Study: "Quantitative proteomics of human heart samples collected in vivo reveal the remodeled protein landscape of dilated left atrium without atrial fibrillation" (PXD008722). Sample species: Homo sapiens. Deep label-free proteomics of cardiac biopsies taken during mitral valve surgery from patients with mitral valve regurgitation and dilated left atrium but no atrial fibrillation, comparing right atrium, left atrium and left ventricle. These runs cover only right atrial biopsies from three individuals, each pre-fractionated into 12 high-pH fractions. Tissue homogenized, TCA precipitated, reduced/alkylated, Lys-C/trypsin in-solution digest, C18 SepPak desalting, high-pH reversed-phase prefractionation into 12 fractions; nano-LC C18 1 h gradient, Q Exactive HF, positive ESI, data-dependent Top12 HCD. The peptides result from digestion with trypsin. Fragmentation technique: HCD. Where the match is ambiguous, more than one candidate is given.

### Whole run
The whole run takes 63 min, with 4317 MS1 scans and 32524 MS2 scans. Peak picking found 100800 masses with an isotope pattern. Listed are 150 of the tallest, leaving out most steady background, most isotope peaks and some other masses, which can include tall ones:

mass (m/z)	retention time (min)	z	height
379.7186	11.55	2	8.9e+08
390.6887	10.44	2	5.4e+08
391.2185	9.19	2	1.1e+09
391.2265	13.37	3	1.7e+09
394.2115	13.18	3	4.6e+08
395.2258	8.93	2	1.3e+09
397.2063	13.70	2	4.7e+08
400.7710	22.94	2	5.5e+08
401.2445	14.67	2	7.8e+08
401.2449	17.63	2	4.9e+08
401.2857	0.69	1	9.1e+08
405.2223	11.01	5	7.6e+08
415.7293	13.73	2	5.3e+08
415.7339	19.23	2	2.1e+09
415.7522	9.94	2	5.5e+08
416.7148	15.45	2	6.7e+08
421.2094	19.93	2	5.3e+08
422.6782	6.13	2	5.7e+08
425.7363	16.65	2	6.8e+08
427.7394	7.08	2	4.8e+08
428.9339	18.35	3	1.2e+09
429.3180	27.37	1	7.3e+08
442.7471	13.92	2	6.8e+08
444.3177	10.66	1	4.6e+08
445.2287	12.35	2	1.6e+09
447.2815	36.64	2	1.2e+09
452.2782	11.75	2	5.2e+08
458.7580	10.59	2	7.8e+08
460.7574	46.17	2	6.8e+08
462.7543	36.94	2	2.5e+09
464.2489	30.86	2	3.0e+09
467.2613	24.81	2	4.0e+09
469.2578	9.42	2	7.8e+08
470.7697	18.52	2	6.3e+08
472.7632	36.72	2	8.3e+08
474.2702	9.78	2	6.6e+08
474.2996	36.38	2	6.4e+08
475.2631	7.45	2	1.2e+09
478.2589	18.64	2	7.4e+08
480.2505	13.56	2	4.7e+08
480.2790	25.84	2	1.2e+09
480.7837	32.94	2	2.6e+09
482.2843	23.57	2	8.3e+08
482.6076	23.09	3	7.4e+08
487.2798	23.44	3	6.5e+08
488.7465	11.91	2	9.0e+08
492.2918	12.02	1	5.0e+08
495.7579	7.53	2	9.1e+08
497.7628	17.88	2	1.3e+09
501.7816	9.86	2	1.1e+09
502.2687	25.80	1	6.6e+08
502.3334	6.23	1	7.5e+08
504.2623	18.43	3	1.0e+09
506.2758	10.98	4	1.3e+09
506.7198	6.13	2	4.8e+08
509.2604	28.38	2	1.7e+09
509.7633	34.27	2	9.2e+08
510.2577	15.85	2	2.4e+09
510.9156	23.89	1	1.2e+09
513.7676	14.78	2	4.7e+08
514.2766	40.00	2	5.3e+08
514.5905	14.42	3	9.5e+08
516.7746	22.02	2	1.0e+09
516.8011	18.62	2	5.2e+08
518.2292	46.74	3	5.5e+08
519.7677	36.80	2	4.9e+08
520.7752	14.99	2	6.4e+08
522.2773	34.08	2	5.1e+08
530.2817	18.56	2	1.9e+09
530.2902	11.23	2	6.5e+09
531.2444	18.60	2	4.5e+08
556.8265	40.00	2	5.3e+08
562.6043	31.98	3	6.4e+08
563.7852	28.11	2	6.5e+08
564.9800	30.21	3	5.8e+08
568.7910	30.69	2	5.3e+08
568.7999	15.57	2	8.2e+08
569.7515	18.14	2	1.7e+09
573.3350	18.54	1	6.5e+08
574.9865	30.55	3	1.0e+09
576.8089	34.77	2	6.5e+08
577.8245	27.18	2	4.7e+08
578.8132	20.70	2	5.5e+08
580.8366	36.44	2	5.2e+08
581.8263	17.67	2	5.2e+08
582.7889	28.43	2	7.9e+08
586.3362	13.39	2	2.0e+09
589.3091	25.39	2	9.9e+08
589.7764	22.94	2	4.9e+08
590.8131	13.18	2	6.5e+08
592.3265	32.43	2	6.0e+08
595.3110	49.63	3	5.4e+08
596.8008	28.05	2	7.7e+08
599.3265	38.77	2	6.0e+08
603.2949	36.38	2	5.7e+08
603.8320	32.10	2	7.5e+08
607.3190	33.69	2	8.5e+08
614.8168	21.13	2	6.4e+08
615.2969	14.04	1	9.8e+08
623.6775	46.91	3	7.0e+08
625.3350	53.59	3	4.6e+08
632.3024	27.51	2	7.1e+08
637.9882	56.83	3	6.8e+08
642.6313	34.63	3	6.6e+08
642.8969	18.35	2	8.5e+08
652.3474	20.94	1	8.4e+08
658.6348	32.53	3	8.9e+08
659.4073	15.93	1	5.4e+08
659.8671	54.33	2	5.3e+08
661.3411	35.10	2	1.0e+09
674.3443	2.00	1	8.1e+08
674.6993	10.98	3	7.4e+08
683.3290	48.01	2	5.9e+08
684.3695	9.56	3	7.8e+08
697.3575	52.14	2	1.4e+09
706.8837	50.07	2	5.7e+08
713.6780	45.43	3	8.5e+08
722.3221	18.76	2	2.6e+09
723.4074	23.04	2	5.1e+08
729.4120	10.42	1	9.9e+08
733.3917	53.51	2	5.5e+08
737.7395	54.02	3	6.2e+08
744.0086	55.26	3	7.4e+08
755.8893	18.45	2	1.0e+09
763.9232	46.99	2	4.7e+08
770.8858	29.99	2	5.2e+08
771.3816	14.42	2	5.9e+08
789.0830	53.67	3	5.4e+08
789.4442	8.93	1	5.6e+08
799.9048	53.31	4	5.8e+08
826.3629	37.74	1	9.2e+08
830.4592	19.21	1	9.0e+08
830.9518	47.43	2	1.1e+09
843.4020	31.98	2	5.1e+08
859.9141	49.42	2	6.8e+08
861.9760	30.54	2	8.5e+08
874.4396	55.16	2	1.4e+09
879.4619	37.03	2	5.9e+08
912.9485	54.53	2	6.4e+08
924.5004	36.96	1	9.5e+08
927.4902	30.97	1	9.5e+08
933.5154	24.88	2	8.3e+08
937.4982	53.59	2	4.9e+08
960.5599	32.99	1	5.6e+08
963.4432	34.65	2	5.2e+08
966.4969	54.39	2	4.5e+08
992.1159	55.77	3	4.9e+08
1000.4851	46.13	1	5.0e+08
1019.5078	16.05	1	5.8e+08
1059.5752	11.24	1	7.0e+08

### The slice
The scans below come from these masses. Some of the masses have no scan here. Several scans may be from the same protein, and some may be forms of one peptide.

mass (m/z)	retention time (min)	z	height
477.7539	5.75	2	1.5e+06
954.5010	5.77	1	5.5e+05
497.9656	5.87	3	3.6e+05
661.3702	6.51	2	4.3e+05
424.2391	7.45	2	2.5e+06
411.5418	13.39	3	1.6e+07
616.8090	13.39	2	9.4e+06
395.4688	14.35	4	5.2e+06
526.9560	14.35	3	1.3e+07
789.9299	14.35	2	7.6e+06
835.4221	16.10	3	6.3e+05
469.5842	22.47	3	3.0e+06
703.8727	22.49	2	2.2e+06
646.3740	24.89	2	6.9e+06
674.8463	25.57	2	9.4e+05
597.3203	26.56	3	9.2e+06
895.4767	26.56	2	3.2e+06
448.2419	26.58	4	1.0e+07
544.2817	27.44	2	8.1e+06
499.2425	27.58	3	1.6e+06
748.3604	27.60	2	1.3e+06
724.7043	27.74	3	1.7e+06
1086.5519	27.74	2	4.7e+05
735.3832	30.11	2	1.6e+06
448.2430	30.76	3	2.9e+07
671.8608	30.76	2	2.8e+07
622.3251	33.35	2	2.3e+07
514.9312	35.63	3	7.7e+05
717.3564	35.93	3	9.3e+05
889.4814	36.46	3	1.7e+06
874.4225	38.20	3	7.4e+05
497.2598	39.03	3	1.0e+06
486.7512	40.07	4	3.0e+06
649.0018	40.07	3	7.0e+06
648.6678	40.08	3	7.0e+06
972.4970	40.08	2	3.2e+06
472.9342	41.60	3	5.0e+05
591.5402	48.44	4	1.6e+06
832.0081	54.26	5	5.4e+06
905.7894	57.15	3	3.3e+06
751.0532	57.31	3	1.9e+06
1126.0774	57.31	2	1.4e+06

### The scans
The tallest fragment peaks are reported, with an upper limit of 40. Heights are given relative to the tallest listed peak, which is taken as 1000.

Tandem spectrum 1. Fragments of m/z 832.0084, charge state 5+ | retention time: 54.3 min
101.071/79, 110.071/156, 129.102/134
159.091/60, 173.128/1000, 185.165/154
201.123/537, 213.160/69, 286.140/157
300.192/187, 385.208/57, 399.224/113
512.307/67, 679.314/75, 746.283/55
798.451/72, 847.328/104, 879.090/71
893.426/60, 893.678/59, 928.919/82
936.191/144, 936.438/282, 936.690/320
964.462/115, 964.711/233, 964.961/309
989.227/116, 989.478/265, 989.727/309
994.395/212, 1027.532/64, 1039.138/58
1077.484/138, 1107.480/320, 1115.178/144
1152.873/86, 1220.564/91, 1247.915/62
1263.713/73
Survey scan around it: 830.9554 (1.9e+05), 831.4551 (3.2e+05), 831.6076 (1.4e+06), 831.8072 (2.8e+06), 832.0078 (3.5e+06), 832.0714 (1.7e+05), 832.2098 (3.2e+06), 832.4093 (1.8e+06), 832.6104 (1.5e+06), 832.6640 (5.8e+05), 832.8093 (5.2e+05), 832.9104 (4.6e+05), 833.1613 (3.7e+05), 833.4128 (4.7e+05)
ID: TVVLGDLLIDDKDTVRGQEETPSWEHILFTC[Carbamidomethyl]C[Carbamidomethyl]HNR at M+2
Est. probability: 90%
From: 5'(3')-deoxyribonucleotidase, cytosolic type (NT5C, Q8TCD5)
Interpreted peaks: 101.071 imm Q, 110.071 imm H, 159.091 imm W, 173.128 a2, 185.165 int. VL-CO, 201.123 b2, 213.160 int. VL, 286.140 int. LGD, 300.192 b3, 385.208 int. VLGD, 399.224 int. LGDL, 679.314 y10²⁺, 746.283 y5, 847.328 y6, 928.919 y14²⁺, 994.395 y7, 1039.138 y25³⁺, 1077.484 y26³⁺, 1107.480 y8, 1115.178 y27³⁺, 1152.873 y28³⁺, 1220.564 y9, 1247.915 y31³⁺

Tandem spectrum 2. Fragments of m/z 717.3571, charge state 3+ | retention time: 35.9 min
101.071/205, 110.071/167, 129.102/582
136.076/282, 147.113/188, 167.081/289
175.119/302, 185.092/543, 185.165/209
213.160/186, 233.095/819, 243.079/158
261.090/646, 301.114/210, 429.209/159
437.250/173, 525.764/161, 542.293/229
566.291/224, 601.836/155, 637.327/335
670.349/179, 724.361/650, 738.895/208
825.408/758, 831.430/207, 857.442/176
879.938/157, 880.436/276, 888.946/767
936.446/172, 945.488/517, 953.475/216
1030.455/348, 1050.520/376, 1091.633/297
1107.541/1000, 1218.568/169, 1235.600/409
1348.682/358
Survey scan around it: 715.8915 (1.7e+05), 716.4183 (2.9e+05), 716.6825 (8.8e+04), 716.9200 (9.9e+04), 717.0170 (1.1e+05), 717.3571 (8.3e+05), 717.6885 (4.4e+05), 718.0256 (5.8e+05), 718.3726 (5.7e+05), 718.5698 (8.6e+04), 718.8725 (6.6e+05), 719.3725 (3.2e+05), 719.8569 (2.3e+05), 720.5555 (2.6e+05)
ID: EMLN[Deamidated]GQKLQGPQTSAEVYR
Est. probability: 98%
From: Glycerol-3-phosphate dehydrogenase 1-like protein (GPD1L, Q8N335)
Interpreted peaks: 101.071 imm Q, 136.076 imm Y, 175.119 y1, 233.095 a2, 243.079 b2-H2O, 261.090 b2, 301.114 int. N[Deamidated]GQ, 429.209 int. N[Deamidated]GQK, 437.250 y3, 525.764 y9²⁺, 566.291 y4, 637.327 y5, 724.361 y6, 738.895 y13²⁺, 825.408 y7, 831.430 y15²⁺, 879.938 y16-H2O²⁺, 880.436 y16-NH3²⁺, 888.946 y16²⁺, 936.446 y8-NH3, 945.488 y17²⁺, 953.475 y8, 1050.520 y9, 1107.541 y10, 1218.568 y11-NH3, 1235.600 y11, 1348.682 y12

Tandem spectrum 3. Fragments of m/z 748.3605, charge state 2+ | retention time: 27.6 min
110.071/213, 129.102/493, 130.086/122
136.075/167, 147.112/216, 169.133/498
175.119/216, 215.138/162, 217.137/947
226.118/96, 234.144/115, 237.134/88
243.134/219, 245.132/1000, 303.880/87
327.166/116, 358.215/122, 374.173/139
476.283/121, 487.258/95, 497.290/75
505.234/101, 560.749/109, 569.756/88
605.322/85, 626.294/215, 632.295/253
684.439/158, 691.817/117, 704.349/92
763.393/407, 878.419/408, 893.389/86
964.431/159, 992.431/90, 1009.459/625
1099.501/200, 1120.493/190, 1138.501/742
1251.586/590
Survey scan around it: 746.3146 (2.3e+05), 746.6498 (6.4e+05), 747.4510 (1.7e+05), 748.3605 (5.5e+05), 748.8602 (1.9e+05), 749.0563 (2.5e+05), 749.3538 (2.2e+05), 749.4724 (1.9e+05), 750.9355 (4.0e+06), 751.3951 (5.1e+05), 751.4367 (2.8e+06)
ID: LMIEMDGTENKSK
Est. probability: 99%
From: Alpha-enolase (ENO1, P06733)
Interpreted peaks: 129.102 y1-H2O, 130.086 y1-NH3, 147.112 y1, 215.138 int. IE-CO, 217.137 a2, 234.144 y2, 243.134 int. IE, 245.132 b2, 358.215 b3, 374.173 int. MIE, 476.283 y4, 487.258 b4, 505.234 y9²⁺, 560.749 y10-H2O²⁺, 569.756 y10²⁺, 605.322 y5, 626.294 y11²⁺, 691.817 y12²⁺, 763.393 y7, 878.419 y8, 992.431 y9-NH3, 1009.459 y9, 1120.493 y10-H2O, 1138.501 y10, 1251.586 y11

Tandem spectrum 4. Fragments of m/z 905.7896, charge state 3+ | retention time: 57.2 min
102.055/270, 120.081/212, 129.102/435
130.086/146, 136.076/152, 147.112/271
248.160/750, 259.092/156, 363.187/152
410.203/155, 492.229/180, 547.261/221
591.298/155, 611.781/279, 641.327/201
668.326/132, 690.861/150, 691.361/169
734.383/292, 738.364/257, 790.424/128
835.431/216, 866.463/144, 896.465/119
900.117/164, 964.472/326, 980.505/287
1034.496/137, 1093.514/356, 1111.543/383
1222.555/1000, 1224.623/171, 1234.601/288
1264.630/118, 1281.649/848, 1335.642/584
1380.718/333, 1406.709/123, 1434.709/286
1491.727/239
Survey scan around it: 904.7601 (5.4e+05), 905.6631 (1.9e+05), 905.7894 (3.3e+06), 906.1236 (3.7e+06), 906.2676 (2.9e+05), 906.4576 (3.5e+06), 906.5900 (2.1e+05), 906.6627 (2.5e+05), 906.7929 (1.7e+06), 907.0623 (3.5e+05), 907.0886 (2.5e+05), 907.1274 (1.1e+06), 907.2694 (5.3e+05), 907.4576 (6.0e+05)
ID: FRSETITEEELVGLMNKFVEDTK
Est. probability: 99%
From: Carbonyl reductase [NADPH] 1 (CBR1, P16152)
Interpreted peaks: 102.055 imm E, 120.081 imm F, 129.102 y1-H2O, 130.086 y1-NH3, 147.112 y1, 248.160 y2, 259.092 int. EE, 363.187 y3, 492.229 y4, 547.261 b9²⁺, 591.298 y5, 611.781 b10²⁺, 641.327 y11²⁺, 668.326 b11²⁺, 690.861 y12²⁺, 691.361 y12²⁺ 13C, 734.383 b6, 738.364 y6, 835.431 b7, 866.463 y7, 900.117 precursor-NH3³⁺, 964.472 b8, 980.505 y8, 1093.514 b9, 1111.543 y9, 1222.555 b10, 1224.623 y10, 1234.601 b21²⁺, 1264.630 y11-NH3, 1281.649 y11, 1335.642 b11, 1380.718 y12, 1406.709 a12, 1434.709 b12, 1491.727 b13

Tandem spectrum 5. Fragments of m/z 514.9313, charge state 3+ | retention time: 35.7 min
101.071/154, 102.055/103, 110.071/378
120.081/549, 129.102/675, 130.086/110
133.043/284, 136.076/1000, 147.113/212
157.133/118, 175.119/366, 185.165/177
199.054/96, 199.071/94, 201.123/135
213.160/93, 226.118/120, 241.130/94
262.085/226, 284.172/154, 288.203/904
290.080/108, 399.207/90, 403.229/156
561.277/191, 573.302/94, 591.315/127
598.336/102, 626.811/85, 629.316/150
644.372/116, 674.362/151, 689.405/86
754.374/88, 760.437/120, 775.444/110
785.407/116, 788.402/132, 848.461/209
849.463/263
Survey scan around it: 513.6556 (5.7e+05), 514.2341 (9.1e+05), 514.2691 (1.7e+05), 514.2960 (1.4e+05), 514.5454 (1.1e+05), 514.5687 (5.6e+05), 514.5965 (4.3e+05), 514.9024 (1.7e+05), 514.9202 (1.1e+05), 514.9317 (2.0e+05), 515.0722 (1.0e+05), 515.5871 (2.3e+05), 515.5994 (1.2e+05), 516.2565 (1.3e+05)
ID: KFDLSYNLNYHK at M+1
Est. probability: 99%
From: Mitofusin-1 (MFN1, Q8IWA4)
Interpreted peaks: 110.071 imm H, 120.081 imm F, 129.102 y1-H2O, 130.086 y1-NH3, 136.076 imm Y, 147.113 y1, 284.172 y2, 561.277 y4, 573.302 b5-H2O, 591.315 b5, 674.362 y5, 754.374 b6, 788.402 y6

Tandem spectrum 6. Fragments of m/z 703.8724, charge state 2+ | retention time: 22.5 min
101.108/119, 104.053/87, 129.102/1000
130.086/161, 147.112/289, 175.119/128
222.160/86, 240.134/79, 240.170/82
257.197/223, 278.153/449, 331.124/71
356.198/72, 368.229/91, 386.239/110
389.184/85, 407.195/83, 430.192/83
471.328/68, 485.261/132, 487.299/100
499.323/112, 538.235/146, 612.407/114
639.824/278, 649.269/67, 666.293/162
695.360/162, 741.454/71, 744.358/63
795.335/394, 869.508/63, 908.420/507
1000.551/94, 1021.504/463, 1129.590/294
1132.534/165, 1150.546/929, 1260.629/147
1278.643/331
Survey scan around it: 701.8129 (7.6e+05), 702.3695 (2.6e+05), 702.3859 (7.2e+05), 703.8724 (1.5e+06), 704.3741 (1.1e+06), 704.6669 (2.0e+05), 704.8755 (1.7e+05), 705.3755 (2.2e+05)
ID: KKEIIEQMEMK
Est. probability: 99%
From: Exocyst complex component 5 (EXOC5, O00471)
Interpreted peaks: 101.108 a1, 104.053 imm M, 129.102 y1-H2O, 130.086 y1-NH3, 147.112 y1, 240.170 b2-NH3, 257.197 b2, 278.153 y2, 368.229 b3-H2O, 386.239 b3, 389.184 y3-H2O, 407.195 y3, 471.328 a4, 485.261 int. EIIE, 499.323 b4, 538.235 y4, 612.407 b5, 639.824 y10²⁺, 649.269 y5-NH3, 666.293 y5, 695.360 precursor-NH3²⁺, 741.454 b6, 795.335 y6, 869.508 b7, 908.420 y7, 1000.551 b8, 1021.504 y8, 1129.590 b9, 1132.534 y9-H2O, 1150.546 y9, 1260.629 b10, 1278.643 y10

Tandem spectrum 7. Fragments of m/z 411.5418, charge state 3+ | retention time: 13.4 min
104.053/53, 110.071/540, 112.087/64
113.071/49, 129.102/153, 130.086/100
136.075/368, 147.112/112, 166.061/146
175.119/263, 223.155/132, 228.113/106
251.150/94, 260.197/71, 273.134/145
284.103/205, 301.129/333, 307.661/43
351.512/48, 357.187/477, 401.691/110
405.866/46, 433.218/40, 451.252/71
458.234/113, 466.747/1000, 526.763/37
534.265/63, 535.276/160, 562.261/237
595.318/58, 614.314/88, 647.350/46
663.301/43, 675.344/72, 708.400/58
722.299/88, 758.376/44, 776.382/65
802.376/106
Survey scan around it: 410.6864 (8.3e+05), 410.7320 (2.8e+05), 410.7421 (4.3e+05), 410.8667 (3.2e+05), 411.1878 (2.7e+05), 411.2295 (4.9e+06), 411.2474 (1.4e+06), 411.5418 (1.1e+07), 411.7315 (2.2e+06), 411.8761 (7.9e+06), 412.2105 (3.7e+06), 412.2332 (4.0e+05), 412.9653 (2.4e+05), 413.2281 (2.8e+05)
ID: YHLGMYHRR
Est. probability: 90%
From: 2-oxoglutarate dehydrogenase complex component E1 (OGDH, Q02218)
Interpreted peaks: 104.053 imm M, 110.071 imm H, 112.087 imm R-NH3, 136.075 imm Y, 175.119 y1, 223.155 int. HL-CO, 251.150 int. HL, 273.134 a2, 301.129 b2, 307.661 y4-NH3²⁺, 357.187 y8³⁺, 401.691 y6-NH3²⁺, 405.866 precursor-NH3³⁺, 451.252 y3-NH3, 458.234 y7-NH3²⁺, 466.747 y7²⁺, 526.763 y8-NH3²⁺, 535.276 y8²⁺, 614.314 y4-NH3, 802.376 y6-NH3

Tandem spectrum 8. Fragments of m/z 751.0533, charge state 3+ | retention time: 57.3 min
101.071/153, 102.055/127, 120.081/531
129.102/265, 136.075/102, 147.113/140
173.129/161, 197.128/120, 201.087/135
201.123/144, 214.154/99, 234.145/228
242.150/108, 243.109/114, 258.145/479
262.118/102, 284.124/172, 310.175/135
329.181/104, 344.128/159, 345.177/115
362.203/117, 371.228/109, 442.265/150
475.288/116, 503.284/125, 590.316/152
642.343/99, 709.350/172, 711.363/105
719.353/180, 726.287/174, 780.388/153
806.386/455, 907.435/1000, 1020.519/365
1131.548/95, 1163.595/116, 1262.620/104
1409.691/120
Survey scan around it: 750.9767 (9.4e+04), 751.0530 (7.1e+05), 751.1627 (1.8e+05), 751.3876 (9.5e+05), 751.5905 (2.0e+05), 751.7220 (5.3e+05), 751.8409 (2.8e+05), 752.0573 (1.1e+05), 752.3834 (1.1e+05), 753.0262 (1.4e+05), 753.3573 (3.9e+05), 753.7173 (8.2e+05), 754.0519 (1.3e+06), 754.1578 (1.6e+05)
ID: SGILAAESIFNQLTSEN[Deamidated]LQSK
Est. probability: 98%
From: Electron transfer flavoprotein-ubiquinone oxidoreductase, mitochondrial (ETFDH, Q16134)
Interpreted peaks: 101.071 imm Q, 102.055 imm E, 120.081 imm F, 129.102 y1-H2O, 147.113 y1, 173.129 int. SI-CO, 201.087 int. AE, 201.123 int. SI, 214.154 int. QL-CO, 234.145 y2, 242.150 int. QL, 243.109 int. NQ, 258.145 b3, 262.118 int. FN, 329.181 int. LQS, 345.177 y3-NH3, 362.203 y3, 371.228 b4, 442.265 b5, 475.288 y4, 590.316 y5, 642.343 b7, 711.363 b8-H2O, 719.353 y6, 806.386 y7, 907.435 y8, 1020.519 y9, 1131.548 y10-NH3, 1262.620 y11, 1409.691 y12

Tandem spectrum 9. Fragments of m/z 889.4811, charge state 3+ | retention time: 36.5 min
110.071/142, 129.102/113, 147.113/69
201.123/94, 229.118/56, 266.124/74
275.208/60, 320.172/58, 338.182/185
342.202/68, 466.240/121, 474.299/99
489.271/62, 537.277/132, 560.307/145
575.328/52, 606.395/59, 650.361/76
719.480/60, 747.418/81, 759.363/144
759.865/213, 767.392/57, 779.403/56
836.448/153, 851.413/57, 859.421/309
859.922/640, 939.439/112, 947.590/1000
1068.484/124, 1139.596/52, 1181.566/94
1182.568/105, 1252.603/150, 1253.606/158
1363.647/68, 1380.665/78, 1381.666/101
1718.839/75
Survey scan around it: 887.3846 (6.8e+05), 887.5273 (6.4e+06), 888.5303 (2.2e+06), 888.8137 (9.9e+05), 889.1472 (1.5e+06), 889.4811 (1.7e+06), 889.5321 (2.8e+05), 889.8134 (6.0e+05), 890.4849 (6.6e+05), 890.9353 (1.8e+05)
ID: no confident match

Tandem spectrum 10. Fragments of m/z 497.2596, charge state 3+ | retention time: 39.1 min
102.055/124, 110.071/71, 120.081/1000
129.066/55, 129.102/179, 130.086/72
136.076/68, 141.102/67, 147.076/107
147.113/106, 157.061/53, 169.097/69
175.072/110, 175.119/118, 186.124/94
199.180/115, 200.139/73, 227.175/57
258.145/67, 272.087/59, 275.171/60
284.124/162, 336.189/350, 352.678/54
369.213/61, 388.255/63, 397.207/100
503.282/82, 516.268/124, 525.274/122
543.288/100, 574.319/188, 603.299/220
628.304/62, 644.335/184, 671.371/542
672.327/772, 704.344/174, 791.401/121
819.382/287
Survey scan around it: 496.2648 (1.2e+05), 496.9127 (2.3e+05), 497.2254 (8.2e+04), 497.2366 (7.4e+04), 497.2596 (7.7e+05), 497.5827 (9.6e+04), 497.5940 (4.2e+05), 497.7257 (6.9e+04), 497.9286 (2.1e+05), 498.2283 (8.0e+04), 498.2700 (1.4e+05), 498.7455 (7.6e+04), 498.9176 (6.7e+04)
ID: DRGLTEFPADLQK
Est. probability: 99%
From: Leucine-rich repeat-containing protein 57 (LRRC57, Q8N9N7)
Interpreted peaks: 102.055 imm E, 120.081 imm F, 129.102 y1-H2O, 130.086 y1-NH3, 141.102 int. PA-CO, 147.113 y1, 169.097 int. PA, 258.145 y2-NH3, 275.171 y2, 284.124 int. PAD, 336.189 y6²⁺, 388.255 y3, 397.207 int. PADL, 503.282 y4, 525.274 b5-H2O, 543.288 b5, 574.319 y5, 644.335 a6, 671.371 y6, 672.327 b6

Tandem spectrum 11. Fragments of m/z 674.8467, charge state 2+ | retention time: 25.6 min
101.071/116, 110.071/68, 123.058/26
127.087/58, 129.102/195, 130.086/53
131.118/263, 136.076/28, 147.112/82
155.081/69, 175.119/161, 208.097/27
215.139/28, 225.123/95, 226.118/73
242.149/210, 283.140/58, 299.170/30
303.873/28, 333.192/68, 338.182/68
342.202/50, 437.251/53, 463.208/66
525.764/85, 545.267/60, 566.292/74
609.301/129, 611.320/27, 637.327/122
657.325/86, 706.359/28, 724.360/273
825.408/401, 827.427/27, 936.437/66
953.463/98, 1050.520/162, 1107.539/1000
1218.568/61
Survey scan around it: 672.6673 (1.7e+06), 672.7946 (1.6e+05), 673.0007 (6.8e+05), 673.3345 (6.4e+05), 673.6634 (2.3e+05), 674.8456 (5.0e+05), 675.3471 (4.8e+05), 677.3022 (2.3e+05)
Compared with scan 2, the neutral mass is about 801.37 Da lighter. Recurring here: scan 2's y4, y5, y6, y7, y8, y9, y9²⁺ and y10.
ID: LQGPQTSAEVYR
Est. probability: 99%
From: Glycerol-3-phosphate dehydrogenase 1-like protein (GPD1L, Q8N335)
Interpreted peaks: 101.071 imm Q, 127.087 int. GP-CO, 136.076 imm Y, 155.081 int. GP, 175.119 y1, 225.123 b2-NH3, 226.118 int. PQ, 242.149 b2, 283.140 int. QGP, 299.170 b3, 338.182 y2, 437.251 y3, 525.764 y9²⁺, 545.267 y10-H2O²⁺, 566.292 y4, 609.301 y11-H2O²⁺, 637.327 y5, 724.360 y6, 825.408 y7, 936.437 y8-NH3, 953.463 y8, 1050.520 y9, 1107.539 y10, 1218.568 y11-NH3

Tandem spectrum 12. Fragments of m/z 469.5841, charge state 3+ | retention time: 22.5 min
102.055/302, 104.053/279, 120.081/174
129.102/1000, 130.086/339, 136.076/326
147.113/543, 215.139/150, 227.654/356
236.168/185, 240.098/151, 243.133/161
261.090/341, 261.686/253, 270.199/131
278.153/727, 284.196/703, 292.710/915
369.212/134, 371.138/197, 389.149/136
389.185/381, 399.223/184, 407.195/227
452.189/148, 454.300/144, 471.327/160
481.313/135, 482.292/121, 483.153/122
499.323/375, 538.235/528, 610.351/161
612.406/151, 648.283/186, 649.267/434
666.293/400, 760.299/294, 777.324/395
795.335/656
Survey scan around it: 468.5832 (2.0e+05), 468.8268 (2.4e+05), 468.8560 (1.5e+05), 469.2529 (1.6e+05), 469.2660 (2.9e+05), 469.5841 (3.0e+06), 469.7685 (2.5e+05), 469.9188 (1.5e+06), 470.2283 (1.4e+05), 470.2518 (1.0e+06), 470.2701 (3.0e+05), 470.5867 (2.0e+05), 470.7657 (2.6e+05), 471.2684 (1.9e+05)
The same neutral mass as scan 6, at another charge and at about the same time. The peaks in common include scan 6's b4, b5, y1, y2, y3, y4, y5 and y6.
ID: KKEIIEQMEMK
Est. probability: 99%
From: Exocyst complex component 5 (EXOC5, O00471)
Interpreted peaks: 102.055 imm E, 104.053 imm M, 129.102 b2²⁺, 130.086 y1-NH3, 147.113 y1, 215.139 int. EI-CO, 243.133 int. EI, 261.090 int. ME, 278.153 y2, 369.212 b3-NH3, 371.138 int. EQM-H2O, 389.149 int. EQM, 389.185 y3-H2O, 407.195 y3, 471.327 a4, 481.313 b4-H2O, 482.292 b4-NH3, 499.323 b4, 538.235 y4, 612.406 b5, 648.283 y5-H2O, 649.267 y5-NH3, 666.293 y5, 777.324 y6-H2O, 795.335 y6

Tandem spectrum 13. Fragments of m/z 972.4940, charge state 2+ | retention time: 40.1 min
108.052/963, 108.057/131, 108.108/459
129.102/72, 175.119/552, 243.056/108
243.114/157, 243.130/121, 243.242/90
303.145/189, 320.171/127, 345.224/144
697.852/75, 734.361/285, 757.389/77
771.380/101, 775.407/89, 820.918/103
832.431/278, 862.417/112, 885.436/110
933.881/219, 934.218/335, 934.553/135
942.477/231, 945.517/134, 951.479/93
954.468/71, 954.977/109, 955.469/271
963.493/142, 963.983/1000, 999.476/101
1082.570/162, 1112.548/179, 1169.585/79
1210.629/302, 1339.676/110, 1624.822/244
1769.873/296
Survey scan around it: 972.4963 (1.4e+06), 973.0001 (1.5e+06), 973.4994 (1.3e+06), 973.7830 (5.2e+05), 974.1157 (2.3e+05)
ID: YRWVEQHLGPQFVER
Est. probability: 99%
From: 5'(3')-deoxyribonucleotidase, cytosolic type (NT5C, Q8TCD5)
Interpreted peaks: 175.119 y1, 303.145 b2-NH3, 320.171 b2, 697.852 b11²⁺, 734.361 b5, 771.380 b12²⁺, 775.407 y6, 820.918 b13²⁺, 832.431 y7, 862.417 b6, 885.436 b14²⁺, 945.517 y8, 963.493 precursor-H2O²⁺, 963.983 precursor-NH3²⁺, 999.476 b7, 1082.570 y9, 1169.585 b9, 1210.629 y10, 1339.676 y11, 1624.822 y13, 1769.873 b14

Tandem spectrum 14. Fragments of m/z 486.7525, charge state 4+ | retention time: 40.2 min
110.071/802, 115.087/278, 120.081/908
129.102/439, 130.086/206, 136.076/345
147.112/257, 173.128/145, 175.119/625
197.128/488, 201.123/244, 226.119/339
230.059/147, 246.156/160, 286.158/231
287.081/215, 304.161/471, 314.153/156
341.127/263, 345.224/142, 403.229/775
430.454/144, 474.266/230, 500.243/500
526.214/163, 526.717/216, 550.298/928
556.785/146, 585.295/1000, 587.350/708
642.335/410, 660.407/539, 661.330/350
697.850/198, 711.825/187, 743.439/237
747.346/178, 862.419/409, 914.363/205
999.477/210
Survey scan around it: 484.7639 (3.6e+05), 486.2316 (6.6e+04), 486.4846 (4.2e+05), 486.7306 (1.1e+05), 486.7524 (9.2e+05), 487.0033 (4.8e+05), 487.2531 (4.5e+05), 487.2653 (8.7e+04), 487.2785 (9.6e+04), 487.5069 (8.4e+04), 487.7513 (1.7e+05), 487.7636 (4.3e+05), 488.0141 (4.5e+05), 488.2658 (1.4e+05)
Same neutral mass as scan 13, in a different charge state and at about the same time. The peaks in common include scan 13's b6, b7, b11²⁺ and y1.
ID: YRWVEQHLGPQFVER
Est. probability: 99%
From: 5'(3')-deoxyribonucleotidase, cytosolic type (NT5C, Q8TCD5)
Interpreted peaks: 110.071 imm H, 120.081 imm F, 136.076 imm Y, 175.119 y1, 226.119 int. PQ, 304.161 y2, 403.229 y3, 500.243 b7²⁺, 550.298 y4, 556.785 b8²⁺, 585.295 b9²⁺, 661.330 y5-NH3, 697.850 b11²⁺, 862.419 b6, 999.477 b7

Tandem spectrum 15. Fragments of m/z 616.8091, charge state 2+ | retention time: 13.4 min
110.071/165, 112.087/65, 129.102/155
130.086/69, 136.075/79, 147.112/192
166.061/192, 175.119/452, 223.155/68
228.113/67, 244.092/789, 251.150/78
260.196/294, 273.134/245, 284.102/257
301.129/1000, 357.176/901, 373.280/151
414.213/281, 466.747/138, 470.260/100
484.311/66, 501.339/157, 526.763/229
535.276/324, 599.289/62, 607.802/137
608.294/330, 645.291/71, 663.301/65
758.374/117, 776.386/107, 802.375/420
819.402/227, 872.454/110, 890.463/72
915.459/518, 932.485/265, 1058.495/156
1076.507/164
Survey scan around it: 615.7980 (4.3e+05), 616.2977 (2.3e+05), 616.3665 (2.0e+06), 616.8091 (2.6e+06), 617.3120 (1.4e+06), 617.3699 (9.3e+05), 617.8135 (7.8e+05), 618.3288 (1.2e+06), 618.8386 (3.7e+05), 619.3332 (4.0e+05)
Same neutral mass as scan 7, at another charge and at about the same time. The peaks in common include that scan's b2, y1, y7²⁺ and y8²⁺.
ID: YHLGMYHRR
Est. probability: 99%
From: 2-oxoglutarate dehydrogenase complex component E1 (OGDH, Q02218)
Interpreted peaks: 110.071 imm H, 112.087 imm R-NH3, 136.075 imm Y, 175.119 y1, 223.155 int. HL-CO, 251.150 int. HL, 273.134 a2, 301.129 b2, 414.213 b3, 466.747 y7²⁺, 526.763 y8-NH3²⁺, 535.276 y8²⁺, 607.802 precursor-H2O²⁺, 608.294 precursor-NH3²⁺, 802.375 y6-NH3, 819.402 y6, 915.459 y7-NH3, 932.485 y7, 1058.495 b8

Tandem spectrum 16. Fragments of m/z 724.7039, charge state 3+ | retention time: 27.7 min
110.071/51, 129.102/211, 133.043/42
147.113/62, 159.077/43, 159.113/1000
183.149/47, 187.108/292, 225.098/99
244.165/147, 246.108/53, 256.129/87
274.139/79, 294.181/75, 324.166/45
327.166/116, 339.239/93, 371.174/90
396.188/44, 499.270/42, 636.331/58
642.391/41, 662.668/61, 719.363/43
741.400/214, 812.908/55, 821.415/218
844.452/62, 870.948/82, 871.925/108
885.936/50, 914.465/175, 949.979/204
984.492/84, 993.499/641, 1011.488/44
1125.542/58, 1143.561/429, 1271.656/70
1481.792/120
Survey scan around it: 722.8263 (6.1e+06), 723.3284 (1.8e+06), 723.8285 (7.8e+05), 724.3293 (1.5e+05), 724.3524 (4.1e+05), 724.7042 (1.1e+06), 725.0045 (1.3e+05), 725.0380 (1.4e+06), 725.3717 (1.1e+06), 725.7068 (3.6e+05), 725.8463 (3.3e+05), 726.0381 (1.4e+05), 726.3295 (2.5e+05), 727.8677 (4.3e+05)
ID: SVSASVC[Carbamidomethyl]PIKPSDSDRIEPK
Est. probability: 99%
From: Regulatory solute carrier protein family 1 member 1 (RSC1A1, Q92681)
Interpreted peaks: 129.102 y1-H2O, 133.043 imm C(cam), 147.113 y1, 159.077 int. SA, 159.113 a2, 187.108 b2, 244.165 y2, 246.108 int. SAS, 256.129 b3-H2O, 274.139 b3, 327.166 b4-H2O, 339.239 int. PIK, 371.174 int. C[Carbamidomethyl]PI, 499.270 int. C[Carbamidomethyl]PIK, 636.331 y11²⁺, 642.391 y5, 662.668 y18³⁺, 741.400 y13²⁺, 812.908 y14-NH3²⁺, 821.415 y14²⁺, 844.452 y7, 870.948 y15²⁺, 914.465 y16²⁺, 949.979 y17²⁺, 984.492 y18-H2O²⁺, 993.499 y18²⁺, 1125.542 y10-H2O, 1143.561 y10, 1271.656 y11, 1481.792 y13

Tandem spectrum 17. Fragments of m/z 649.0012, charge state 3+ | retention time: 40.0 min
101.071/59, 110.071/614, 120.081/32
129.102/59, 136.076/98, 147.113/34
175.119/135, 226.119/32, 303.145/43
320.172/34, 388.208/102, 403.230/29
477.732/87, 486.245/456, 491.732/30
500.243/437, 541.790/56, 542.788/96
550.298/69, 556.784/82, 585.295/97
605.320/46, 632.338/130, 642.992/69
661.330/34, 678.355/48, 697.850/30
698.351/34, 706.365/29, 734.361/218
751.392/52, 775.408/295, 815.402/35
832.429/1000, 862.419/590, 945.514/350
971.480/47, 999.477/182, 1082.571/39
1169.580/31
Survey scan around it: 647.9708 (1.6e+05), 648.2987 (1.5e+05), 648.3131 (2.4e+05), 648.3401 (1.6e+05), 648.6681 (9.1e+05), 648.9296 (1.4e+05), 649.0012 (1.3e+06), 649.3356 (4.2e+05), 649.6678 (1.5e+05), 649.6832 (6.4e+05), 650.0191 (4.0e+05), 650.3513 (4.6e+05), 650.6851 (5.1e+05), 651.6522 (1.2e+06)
ID: YRWVEQHLGPQFVER at M+1
Est. probability: 99%
From: 5'(3')-deoxyribonucleotidase, cytosolic type (NT5C, Q8TCD5)
Interpreted peaks: 101.071 imm Q, 110.071 imm H, 120.081 imm F, 136.076 imm Y, 175.119 y1, 226.119 int. PQ, 303.145 b2-NH3, 320.172 b2, 388.208 y6²⁺, 403.230 y3, 491.732 b7-NH3²⁺, 500.243 b7²⁺, 541.790 y9²⁺, 550.298 y4, 556.784 b8²⁺, 585.295 b9²⁺, 605.320 b4, 642.992 precursor-NH3³⁺, 661.330 y5-NH3, 678.355 y5, 697.850 b11²⁺, 698.351 b11²⁺ 13C, 706.365 a5, 734.361 b5, 775.408 y6, 815.402 y7-NH3, 832.429 y7, 862.419 b6, 945.514 y8, 971.480 a7, 999.477 b7, 1082.571 y9, 1169.580 b9

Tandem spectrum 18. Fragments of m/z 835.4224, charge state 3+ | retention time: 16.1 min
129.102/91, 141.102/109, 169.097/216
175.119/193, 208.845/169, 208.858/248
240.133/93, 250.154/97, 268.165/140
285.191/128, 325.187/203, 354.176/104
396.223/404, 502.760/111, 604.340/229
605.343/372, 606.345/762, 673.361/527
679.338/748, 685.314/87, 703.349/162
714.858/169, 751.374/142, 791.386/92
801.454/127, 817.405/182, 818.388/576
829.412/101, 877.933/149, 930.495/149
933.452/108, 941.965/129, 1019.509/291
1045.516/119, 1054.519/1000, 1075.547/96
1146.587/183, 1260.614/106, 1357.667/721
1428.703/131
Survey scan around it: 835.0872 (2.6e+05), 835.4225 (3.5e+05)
ID: APVQPQQSPAAAPGGTDEKPSGKER at M+1
Est. probability: 99%
From: 26S proteasome non-ATPase regulatory subunit 2 (PSMD2, Q13200)
Interpreted peaks: 141.102 a2, 169.097 b2, 175.119 y1, 240.133 int. PAA, 250.154 b3-H2O, 268.165 b3, 325.187 int. PVQ, 354.176 int. QPQ, 396.223 b4, 673.361 y6, 679.338 y13²⁺, 714.858 y14²⁺, 801.454 y7, 829.412 precursor-NH3³⁺, 877.933 y18²⁺, 930.495 y8, 933.452 y19-NH3²⁺, 941.965 y19²⁺, 1045.516 y9, 1054.519 y21²⁺, 1075.547 b11, 1146.587 b12, 1260.614 y12, 1428.703 y14

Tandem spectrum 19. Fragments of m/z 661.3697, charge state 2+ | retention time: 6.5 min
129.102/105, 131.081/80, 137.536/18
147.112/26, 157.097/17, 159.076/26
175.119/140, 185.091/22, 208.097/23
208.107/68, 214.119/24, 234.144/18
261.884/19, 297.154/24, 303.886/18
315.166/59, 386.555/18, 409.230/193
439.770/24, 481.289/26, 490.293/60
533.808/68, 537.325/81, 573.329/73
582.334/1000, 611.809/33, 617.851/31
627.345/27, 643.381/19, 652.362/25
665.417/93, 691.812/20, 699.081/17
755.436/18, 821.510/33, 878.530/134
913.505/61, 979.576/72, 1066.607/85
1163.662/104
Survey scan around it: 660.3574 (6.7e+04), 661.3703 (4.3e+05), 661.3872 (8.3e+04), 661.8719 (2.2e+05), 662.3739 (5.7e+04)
ID: SAPSTGGVKKPHR
Est. probability: 99%
From: Histone H3.3 (H3-3A, P84243)
Interpreted peaks: 129.102 int. GV-CO, 131.081 a2, 157.097 int. GV, 159.076 b2, 175.119 y1, 185.091 int. PS, 214.119 int. GGV, 315.166 int. TGGV, 409.230 y3, 439.770 y8²⁺, 481.289 y9-H2O²⁺, 490.293 y9²⁺, 533.808 y10²⁺, 537.325 y4, 573.329 y11-H2O²⁺, 582.334 y11²⁺, 617.851 y12²⁺, 652.362 precursor-H2O²⁺, 665.417 y5, 821.510 y7, 878.530 y8, 913.505 b10, 979.576 y9, 1066.607 y10, 1163.662 y11

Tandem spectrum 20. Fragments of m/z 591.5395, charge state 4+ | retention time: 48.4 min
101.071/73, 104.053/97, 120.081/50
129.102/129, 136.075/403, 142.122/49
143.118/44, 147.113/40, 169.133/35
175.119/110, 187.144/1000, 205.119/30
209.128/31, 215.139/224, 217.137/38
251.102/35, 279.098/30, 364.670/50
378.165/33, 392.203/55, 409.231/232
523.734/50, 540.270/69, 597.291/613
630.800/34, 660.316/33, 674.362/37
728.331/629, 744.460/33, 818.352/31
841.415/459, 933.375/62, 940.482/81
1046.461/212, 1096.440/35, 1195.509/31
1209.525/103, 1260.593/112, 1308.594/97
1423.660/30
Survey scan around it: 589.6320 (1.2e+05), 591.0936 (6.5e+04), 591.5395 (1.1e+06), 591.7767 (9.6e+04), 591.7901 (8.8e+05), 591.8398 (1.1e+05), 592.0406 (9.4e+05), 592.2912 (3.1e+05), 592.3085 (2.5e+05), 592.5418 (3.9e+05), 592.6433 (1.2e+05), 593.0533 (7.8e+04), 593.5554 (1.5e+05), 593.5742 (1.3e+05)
ID: TIIDKSSEN[Deamidated]GVDYVIMGMPHR
Est. probability: 75%
From: 2-oxoglutarate dehydrogenase complex component E1 (OGDH, Q02218), if the peptide is right
Interpreted peaks: 104.053 imm M, 136.075 imm Y, 175.119 y1, 187.144 a2, 205.119 y3²⁺, 215.139 b2, 251.102 int. DY-CO, 279.098 int. DY, 364.670 y6²⁺, 378.165 int. VDY, 392.203 y3-NH3, 409.231 y3, 540.270 y4, 597.291 y5, 630.800 b12²⁺, 728.331 y6, 841.415 y7, 940.482 y8, 1260.593 b12, 1423.660 b13

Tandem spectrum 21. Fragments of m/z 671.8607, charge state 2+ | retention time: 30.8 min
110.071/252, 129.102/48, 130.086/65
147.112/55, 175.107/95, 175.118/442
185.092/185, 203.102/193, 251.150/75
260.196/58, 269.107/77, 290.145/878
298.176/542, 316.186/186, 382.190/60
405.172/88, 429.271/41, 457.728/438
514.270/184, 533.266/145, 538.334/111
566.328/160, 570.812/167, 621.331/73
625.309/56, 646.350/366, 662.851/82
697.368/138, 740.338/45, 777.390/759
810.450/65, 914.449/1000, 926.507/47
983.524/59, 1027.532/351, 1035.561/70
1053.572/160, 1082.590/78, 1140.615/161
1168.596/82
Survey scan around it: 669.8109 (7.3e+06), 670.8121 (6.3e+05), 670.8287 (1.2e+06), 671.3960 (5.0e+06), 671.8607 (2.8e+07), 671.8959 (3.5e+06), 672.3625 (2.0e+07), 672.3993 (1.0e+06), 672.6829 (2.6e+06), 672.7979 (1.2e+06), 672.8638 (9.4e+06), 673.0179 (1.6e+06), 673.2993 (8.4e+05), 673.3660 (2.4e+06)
ID: TTLLHMLKDDR
Est. probability: 99%
From: Small COPII coat GTPase SAR1B (SAR1B, Q9Y6B6) (or a close relative)
Interpreted peaks: 110.071 imm H, 175.107 a2, 175.118 y1, 185.092 b2-H2O, 203.102 b2, 251.150 int. LH, 269.107 int. HM, 290.145 y2, 298.176 b3-H2O, 316.186 b3, 382.190 int. LHM, 405.172 y3, 429.271 b4, 457.728 y7²⁺, 514.270 y8²⁺, 533.266 y4, 538.334 a5, 566.328 b5, 570.812 y9²⁺, 621.331 y10²⁺, 646.350 y5, 662.851 precursor-H2O²⁺, 697.368 b6, 777.390 y6, 810.450 b7, 914.449 y7, 1027.532 y8, 1035.561 b9-H2O, 1053.572 b9, 1140.615 y9, 1168.596 b10

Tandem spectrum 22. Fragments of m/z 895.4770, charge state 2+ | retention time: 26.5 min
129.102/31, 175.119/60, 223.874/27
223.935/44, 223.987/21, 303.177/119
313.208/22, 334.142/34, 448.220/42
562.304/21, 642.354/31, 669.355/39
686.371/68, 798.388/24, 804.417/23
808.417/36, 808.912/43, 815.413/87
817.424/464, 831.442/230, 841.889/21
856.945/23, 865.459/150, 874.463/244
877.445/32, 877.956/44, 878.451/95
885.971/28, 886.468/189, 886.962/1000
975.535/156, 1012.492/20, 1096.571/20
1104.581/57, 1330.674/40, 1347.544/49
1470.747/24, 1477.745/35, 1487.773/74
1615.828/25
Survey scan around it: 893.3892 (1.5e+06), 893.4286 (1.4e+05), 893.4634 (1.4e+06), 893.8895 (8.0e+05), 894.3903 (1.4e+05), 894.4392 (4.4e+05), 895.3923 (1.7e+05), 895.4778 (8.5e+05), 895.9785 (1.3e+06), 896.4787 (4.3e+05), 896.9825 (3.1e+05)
ID: RRFPEEPHVPLEQR
Est. probability: 99%
From: 5'(3')-deoxyribonucleotidase, cytosolic type (NT5C, Q8TCD5)
Interpreted peaks: 175.119 y1, 303.177 y2, 313.208 b2, 448.220 b7-NH3²⁺, 642.354 y5, 686.371 b5, 798.388 b6-NH3, 808.417 b13²⁺, 808.912 y13-NH3²⁺, 815.413 b6, 817.424 y13²⁺, 886.468 precursor-H2O²⁺, 886.962 precursor-NH3²⁺, 975.535 y8, 1104.581 y9, 1330.674 y11, 1470.747 b12-NH3, 1477.745 y12, 1487.773 b12, 1615.828 b13

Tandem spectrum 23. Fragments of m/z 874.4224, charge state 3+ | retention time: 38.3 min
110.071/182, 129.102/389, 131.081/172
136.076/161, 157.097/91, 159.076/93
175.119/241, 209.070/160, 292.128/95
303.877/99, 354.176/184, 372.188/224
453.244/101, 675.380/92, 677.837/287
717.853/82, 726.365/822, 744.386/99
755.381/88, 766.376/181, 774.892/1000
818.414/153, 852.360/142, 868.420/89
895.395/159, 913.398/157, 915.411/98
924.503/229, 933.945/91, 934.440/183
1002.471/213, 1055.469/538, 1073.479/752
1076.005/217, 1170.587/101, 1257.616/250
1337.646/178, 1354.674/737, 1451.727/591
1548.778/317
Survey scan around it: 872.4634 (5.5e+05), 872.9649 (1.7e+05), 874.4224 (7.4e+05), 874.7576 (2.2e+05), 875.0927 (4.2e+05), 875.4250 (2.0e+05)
ID: GVNTVFHC[Carbamidomethyl]ASPPPSSNNKELFYR
Est. probability: 99%
From: Sterol-4-alpha-carboxylate 3-dehydrogenase, decarboxylating (NSDHL, Q15738)
Interpreted peaks: 110.071 imm H, 129.102 a2, 131.081 int. AS-CO, 136.076 imm Y, 157.097 b2, 159.076 int. AS, 175.119 y1, 354.176 b4-H2O, 372.188 b4, 453.244 b5-H2O, 677.837 y11²⁺, 717.853 y12-NH3²⁺, 726.365 y12²⁺, 755.381 b7, 766.376 y13-NH3²⁺, 774.892 y13²⁺, 818.414 y14²⁺, 868.420 precursor-H2O³⁺, 915.411 b8, 933.945 y16²⁺, 934.440 y16²⁺ 13C, 1002.471 y17²⁺, 1055.469 b10-H2O, 1073.479 b10, 1076.005 y18²⁺, 1170.587 y9, 1257.616 y10, 1337.646 y11-NH3, 1354.674 y11, 1451.727 y12, 1548.778 y13

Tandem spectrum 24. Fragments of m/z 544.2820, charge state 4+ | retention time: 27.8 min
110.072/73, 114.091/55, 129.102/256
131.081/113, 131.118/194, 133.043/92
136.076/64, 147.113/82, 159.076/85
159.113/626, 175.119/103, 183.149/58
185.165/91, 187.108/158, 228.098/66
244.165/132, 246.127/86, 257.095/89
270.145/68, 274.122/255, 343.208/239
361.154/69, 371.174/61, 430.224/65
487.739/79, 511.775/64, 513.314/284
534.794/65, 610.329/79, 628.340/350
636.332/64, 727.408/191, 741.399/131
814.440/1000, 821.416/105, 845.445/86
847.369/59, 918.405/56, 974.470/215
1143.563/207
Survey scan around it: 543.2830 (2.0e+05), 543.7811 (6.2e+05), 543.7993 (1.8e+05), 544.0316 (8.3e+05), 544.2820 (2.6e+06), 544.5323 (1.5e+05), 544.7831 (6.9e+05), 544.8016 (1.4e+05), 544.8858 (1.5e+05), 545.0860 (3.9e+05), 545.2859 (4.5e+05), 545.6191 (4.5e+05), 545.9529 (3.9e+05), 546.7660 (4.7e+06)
ID: SVSASVC[Carbamidomethyl]PIKPSDSDRIEPK at M+2
Est. probability: 90%
From: Regulatory solute carrier protein family 1 member 1 (RSC1A1, Q92681)
Interpreted peaks: 129.102 y1-H2O, 133.043 imm C(cam), 147.113 y1, 159.113 a2, 187.108 b2, 244.165 y2, 371.174 int. C[Carbamidomethyl]PI, 636.332 y11²⁺, 741.399 y13²⁺, 821.416 y14²⁺, 1143.563 y10

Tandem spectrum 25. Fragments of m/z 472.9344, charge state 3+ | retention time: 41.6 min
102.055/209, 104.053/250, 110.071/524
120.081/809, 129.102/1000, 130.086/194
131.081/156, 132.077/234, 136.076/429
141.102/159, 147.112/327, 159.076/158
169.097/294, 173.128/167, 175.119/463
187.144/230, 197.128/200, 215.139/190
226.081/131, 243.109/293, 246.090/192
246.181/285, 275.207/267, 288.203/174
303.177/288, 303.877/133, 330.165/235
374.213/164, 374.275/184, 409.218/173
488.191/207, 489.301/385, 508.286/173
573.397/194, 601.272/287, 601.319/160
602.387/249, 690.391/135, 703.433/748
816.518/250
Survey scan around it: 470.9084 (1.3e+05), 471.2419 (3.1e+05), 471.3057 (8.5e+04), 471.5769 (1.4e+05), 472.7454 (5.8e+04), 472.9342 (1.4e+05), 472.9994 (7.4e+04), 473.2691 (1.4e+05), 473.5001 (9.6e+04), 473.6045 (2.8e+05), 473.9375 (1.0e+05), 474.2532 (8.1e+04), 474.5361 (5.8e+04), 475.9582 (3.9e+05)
ID: NQMNLLTLDVKK
Est. probability: 99%
From: Mitofusin-1 (MFN1, Q8IWA4)
Interpreted peaks: 104.053 imm M, 129.102 y1-H2O, 130.086 y1-NH3, 147.112 y1, 226.081 b2-NH3, 243.109 b2, 275.207 y2, 330.165 int. TLD, 374.275 y3, 488.191 b4, 489.301 y4, 601.272 b5, 602.387 y5, 703.433 y6, 816.518 y7

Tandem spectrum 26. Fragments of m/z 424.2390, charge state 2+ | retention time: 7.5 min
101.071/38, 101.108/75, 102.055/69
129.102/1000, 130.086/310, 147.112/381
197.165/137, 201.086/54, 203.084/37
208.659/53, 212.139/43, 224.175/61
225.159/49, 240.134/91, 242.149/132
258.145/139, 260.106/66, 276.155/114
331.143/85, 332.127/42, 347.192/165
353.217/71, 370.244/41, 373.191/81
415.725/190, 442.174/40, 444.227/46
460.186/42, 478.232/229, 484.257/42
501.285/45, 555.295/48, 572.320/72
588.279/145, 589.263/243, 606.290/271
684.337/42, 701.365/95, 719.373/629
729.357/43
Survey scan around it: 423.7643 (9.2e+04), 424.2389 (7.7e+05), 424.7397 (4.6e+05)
ID: KLQMAEK
Est. probability: 99%
From: Quinone oxidoreductase PIG3 (TP53I3, Q53FA7)
Interpreted peaks: 101.071 imm Q, 101.108 a1, 102.055 imm E, 129.102 y1-H2O, 130.086 y1-NH3, 147.112 y1, 201.086 int. AE, 203.084 int. MA, 224.175 b2-H2O, 225.159 b2-NH3, 242.149 int. LQ, 258.145 y2-H2O, 260.106 int. QM, 276.155 y2, 331.143 int. QMA, 332.127 int. MAE, 347.192 y3, 353.217 b3-NH3, 370.244 b3, 373.191 int. LQM, 415.725 precursor-NH3²⁺, 444.227 int. LQMA, 460.186 int. QMAE, 478.232 y4, 484.257 b4-NH3, 501.285 b4, 555.295 b5-NH3, 572.320 b5, 588.279 y5-H2O, 589.263 y5-NH3, 606.290 y5, 684.337 b6-NH3, 701.365 b6, 719.373 y6

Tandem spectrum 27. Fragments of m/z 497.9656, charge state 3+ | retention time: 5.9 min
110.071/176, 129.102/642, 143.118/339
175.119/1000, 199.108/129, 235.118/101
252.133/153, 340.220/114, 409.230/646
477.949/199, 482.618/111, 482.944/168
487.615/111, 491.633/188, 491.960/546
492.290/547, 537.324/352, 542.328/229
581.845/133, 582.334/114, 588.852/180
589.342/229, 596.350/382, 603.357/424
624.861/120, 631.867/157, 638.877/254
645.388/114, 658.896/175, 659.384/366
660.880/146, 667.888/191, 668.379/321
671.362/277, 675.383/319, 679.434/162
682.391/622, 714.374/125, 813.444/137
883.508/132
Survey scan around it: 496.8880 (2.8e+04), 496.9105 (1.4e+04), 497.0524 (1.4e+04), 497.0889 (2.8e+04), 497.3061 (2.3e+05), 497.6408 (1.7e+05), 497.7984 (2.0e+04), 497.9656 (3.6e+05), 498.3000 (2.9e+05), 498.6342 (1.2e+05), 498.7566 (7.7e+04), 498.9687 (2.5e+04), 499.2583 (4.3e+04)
ID: unassigned

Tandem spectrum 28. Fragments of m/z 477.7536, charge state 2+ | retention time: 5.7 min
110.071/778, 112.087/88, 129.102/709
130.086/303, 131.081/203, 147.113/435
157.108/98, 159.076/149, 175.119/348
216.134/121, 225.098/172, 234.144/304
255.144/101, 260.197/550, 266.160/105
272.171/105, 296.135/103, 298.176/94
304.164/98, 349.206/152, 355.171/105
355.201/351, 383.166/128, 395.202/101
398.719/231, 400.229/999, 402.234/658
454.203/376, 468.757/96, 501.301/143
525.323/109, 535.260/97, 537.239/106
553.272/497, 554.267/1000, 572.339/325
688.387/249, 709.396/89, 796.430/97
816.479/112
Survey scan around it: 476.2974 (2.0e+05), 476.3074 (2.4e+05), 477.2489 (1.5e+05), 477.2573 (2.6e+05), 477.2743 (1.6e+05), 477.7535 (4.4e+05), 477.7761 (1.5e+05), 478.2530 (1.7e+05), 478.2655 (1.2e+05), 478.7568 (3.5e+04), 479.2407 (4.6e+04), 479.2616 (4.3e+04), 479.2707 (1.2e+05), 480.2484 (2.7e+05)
ID: SASHAVPASK
Est. probability: 99%
From: Optic atrophy 3 protein (OPA3, Q9H6K4)
Interpreted peaks: 110.071 imm H, 129.102 y1-H2O, 130.086 y1-NH3, 131.081 a2, 147.113 y1, 159.076 b2, 216.134 y2-H2O, 225.098 int. SH, 234.144 y2, 296.135 int. ASH, 355.171 a4, 355.201 y7²⁺, 383.166 b4, 395.202 int. SHAV, 398.719 y8²⁺, 402.234 y4, 454.203 b5, 501.301 y5, 535.260 b6-H2O, 553.272 b6, 572.339 y6, 709.396 y7, 796.430 y8

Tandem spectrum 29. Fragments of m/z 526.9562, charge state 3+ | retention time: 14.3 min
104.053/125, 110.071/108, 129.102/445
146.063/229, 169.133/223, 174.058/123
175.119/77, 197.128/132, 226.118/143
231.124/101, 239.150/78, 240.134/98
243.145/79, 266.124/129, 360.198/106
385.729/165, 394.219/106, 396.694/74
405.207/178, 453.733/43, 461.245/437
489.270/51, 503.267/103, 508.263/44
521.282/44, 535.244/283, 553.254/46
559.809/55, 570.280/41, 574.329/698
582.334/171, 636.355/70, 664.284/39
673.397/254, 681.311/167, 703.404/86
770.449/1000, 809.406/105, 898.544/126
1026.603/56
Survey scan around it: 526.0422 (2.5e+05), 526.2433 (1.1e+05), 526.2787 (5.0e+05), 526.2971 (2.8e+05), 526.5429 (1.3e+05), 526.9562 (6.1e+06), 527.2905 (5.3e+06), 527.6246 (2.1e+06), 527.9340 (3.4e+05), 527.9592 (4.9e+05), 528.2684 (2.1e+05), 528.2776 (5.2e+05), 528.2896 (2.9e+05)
ID: [Acetyl]-MNKHQKPVLTGQR
Est. probability: 99%
From: eIF5-mimic protein 1 (BZW2, Q9Y6E2)
Interpreted peaks: 104.053 imm M, 110.071 imm H, 146.063 a1, 169.133 int. PV-CO, 174.058 b1, 175.119 y1, 197.128 int. PV, 231.124 y4²⁺, 243.145 int. NK, 266.124 int. HQ, 360.198 y3, 385.729 y7²⁺, 394.219 int. KHQ, 396.694 b6-NH3²⁺, 405.207 b6²⁺, 453.733 b7²⁺, 461.245 y4, 503.267 b8²⁺, 508.263 int. NKHQ, 521.282 precursor-NH3³⁺, 535.244 b4-H2O, 553.254 b4, 559.809 b9²⁺, 574.329 y5, 582.334 y10²⁺, 664.284 b5-NH3, 673.397 y6, 681.311 b5, 703.404 y12²⁺, 770.449 y7, 809.406 b6, 898.544 y8, 1026.603 y9

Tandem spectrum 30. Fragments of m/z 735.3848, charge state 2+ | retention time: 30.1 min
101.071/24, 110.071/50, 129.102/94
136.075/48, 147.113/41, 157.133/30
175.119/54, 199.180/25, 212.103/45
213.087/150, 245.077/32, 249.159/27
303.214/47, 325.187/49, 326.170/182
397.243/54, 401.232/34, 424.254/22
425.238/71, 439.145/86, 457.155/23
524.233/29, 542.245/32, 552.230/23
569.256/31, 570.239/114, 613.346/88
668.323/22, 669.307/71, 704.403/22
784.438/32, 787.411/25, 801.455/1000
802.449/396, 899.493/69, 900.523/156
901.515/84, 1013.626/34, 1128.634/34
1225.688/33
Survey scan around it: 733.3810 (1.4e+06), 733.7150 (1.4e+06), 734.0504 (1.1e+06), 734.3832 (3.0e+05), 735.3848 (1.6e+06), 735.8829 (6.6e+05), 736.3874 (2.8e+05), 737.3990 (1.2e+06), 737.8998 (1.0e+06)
ID: EDPN[Deamidated]LVPSISNKR
Est. probability: 99%
From: Cytochrome c oxidase subunit 5B, mitochondrial (COX5B, P10606)
Interpreted peaks: 175.119 y1, 213.087 int. DP, 245.077 b2, 303.214 y2, 326.170 int. PN[Deamidated]L, 397.243 int. LVPS, 401.232 y7²⁺, 425.238 int. PN[Deamidated]LV, 439.145 b4-H2O, 457.155 b4, 542.245 a5, 552.230 b5-H2O, 570.239 b5, 613.346 y11²⁺, 669.307 b6, 704.403 y6, 801.455 y7, 900.523 y8, 1128.634 y10, 1225.688 y11

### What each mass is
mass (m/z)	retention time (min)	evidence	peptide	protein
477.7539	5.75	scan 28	SASHAVPASK	OPA3
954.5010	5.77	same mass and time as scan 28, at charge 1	SASHAVPASK	OPA3
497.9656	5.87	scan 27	unassigned	-
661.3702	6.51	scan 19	SAPSTGGVKKPHR	H3-3A
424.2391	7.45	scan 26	KLQMAEK	TP53I3
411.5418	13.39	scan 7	YHLGMYHRR	OGDH
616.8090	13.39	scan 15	YHLGMYHRR	OGDH
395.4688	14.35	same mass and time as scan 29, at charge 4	[Acetyl]-MNKHQKPVLTGQR	BZW2
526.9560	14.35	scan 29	[Acetyl]-MNKHQKPVLTGQR	BZW2
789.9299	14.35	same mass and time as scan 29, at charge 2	[Acetyl]-MNKHQKPVLTGQR	BZW2
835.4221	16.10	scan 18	APVQPQQSPAAAPGGTDEKPSGKER at M+1	PSMD2
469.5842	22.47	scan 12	KKEIIEQMEMK	EXOC5
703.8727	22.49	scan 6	KKEIIEQMEMK	EXOC5
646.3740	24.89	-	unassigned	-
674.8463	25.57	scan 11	LQGPQTSAEVYR	GPD1L
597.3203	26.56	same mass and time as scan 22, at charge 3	RRFPEEPHVPLEQR	NT5C
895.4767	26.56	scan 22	RRFPEEPHVPLEQR	NT5C
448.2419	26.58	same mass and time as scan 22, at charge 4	RRFPEEPHVPLEQR	NT5C
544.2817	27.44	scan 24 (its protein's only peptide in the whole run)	SVSASVC[Carbamidomethyl]PIKPSDSDRIEPK at M+2	RSC1A1 (rests on one peptide)
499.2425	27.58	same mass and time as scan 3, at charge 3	LMIEMDGTENKSK	ENO1
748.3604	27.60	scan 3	LMIEMDGTENKSK	ENO1
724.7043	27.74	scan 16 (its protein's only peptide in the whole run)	SVSASVC[Carbamidomethyl]PIKPSDSDRIEPK	RSC1A1 (rests on one peptide)
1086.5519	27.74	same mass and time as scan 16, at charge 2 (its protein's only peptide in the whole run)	SVSASVC[Carbamidomethyl]PIKPSDSDRIEPK	RSC1A1 (rests on one peptide)
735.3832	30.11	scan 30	EDPN[Deamidated]LVPSISNKR	COX5B
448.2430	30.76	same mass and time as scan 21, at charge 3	TTLLHMLKDDR	SAR1B (or a close relative)
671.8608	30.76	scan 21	TTLLHMLKDDR	SAR1B (or a close relative)
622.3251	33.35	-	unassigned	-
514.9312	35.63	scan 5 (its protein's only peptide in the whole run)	KFDLSYNLNYHK at M+1	MFN1 (rests on one peptide)
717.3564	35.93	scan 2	EMLN[Deamidated]GQKLQGPQTSAEVYR	GPD1L
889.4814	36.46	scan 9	unassigned	-
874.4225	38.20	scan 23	GVNTVFHC[Carbamidomethyl]ASPPPSSNNKELFYR	NSDHL
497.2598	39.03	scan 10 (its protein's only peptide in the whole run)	DRGLTEFPADLQK	LRRC57 (rests on one peptide)
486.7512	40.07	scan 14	YRWVEQHLGPQFVER	NT5C
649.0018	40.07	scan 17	YRWVEQHLGPQFVER at M+1	NT5C
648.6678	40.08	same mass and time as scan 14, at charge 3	YRWVEQHLGPQFVER	NT5C
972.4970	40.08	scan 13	YRWVEQHLGPQFVER	NT5C
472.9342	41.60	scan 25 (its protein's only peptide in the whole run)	NQMNLLTLDVKK	MFN1 (rests on one peptide)
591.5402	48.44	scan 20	TIIDKSSEN[Deamidated]GVDYVIMGMPHR (uncertain)	OGDH, if the peptide is right
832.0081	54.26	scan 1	TVVLGDLLIDDKDTVRGQEETPSWEHILFTC[Carbamidomethyl]C[Carbamidomethyl]HNR at M+2	NT5C
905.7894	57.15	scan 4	FRSETITEEELVGLMNKFVEDTK	CBR1
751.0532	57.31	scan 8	SGILAAESIFNQLTSEN[Deamidated]LQSK	ETFDH
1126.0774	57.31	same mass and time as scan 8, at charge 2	SGILAAESIFNQLTSEN[Deamidated]LQSK	ETFDH

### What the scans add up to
- Scans 1, 13, 14, 17 and 22: 3 peptides of 5'(3')-deoxyribonucleotidase, cytosolic type (NT5C, Q8TCD5). These scans cover residues 28-41, 113-127 and 135-169 of its 201 residues.
- Scans 2 and 11: 2 peptides of Glycerol-3-phosphate dehydrogenase 1-like protein (GPD1L, Q8N335). These scans cover residues 292-310 of its 351 residues.
- Scans 5 and 25: 2 peptides of Mitofusin-1 (MFN1, Q8IWA4). These scans cover residues 385-396 and 500-511 of its 741 residues.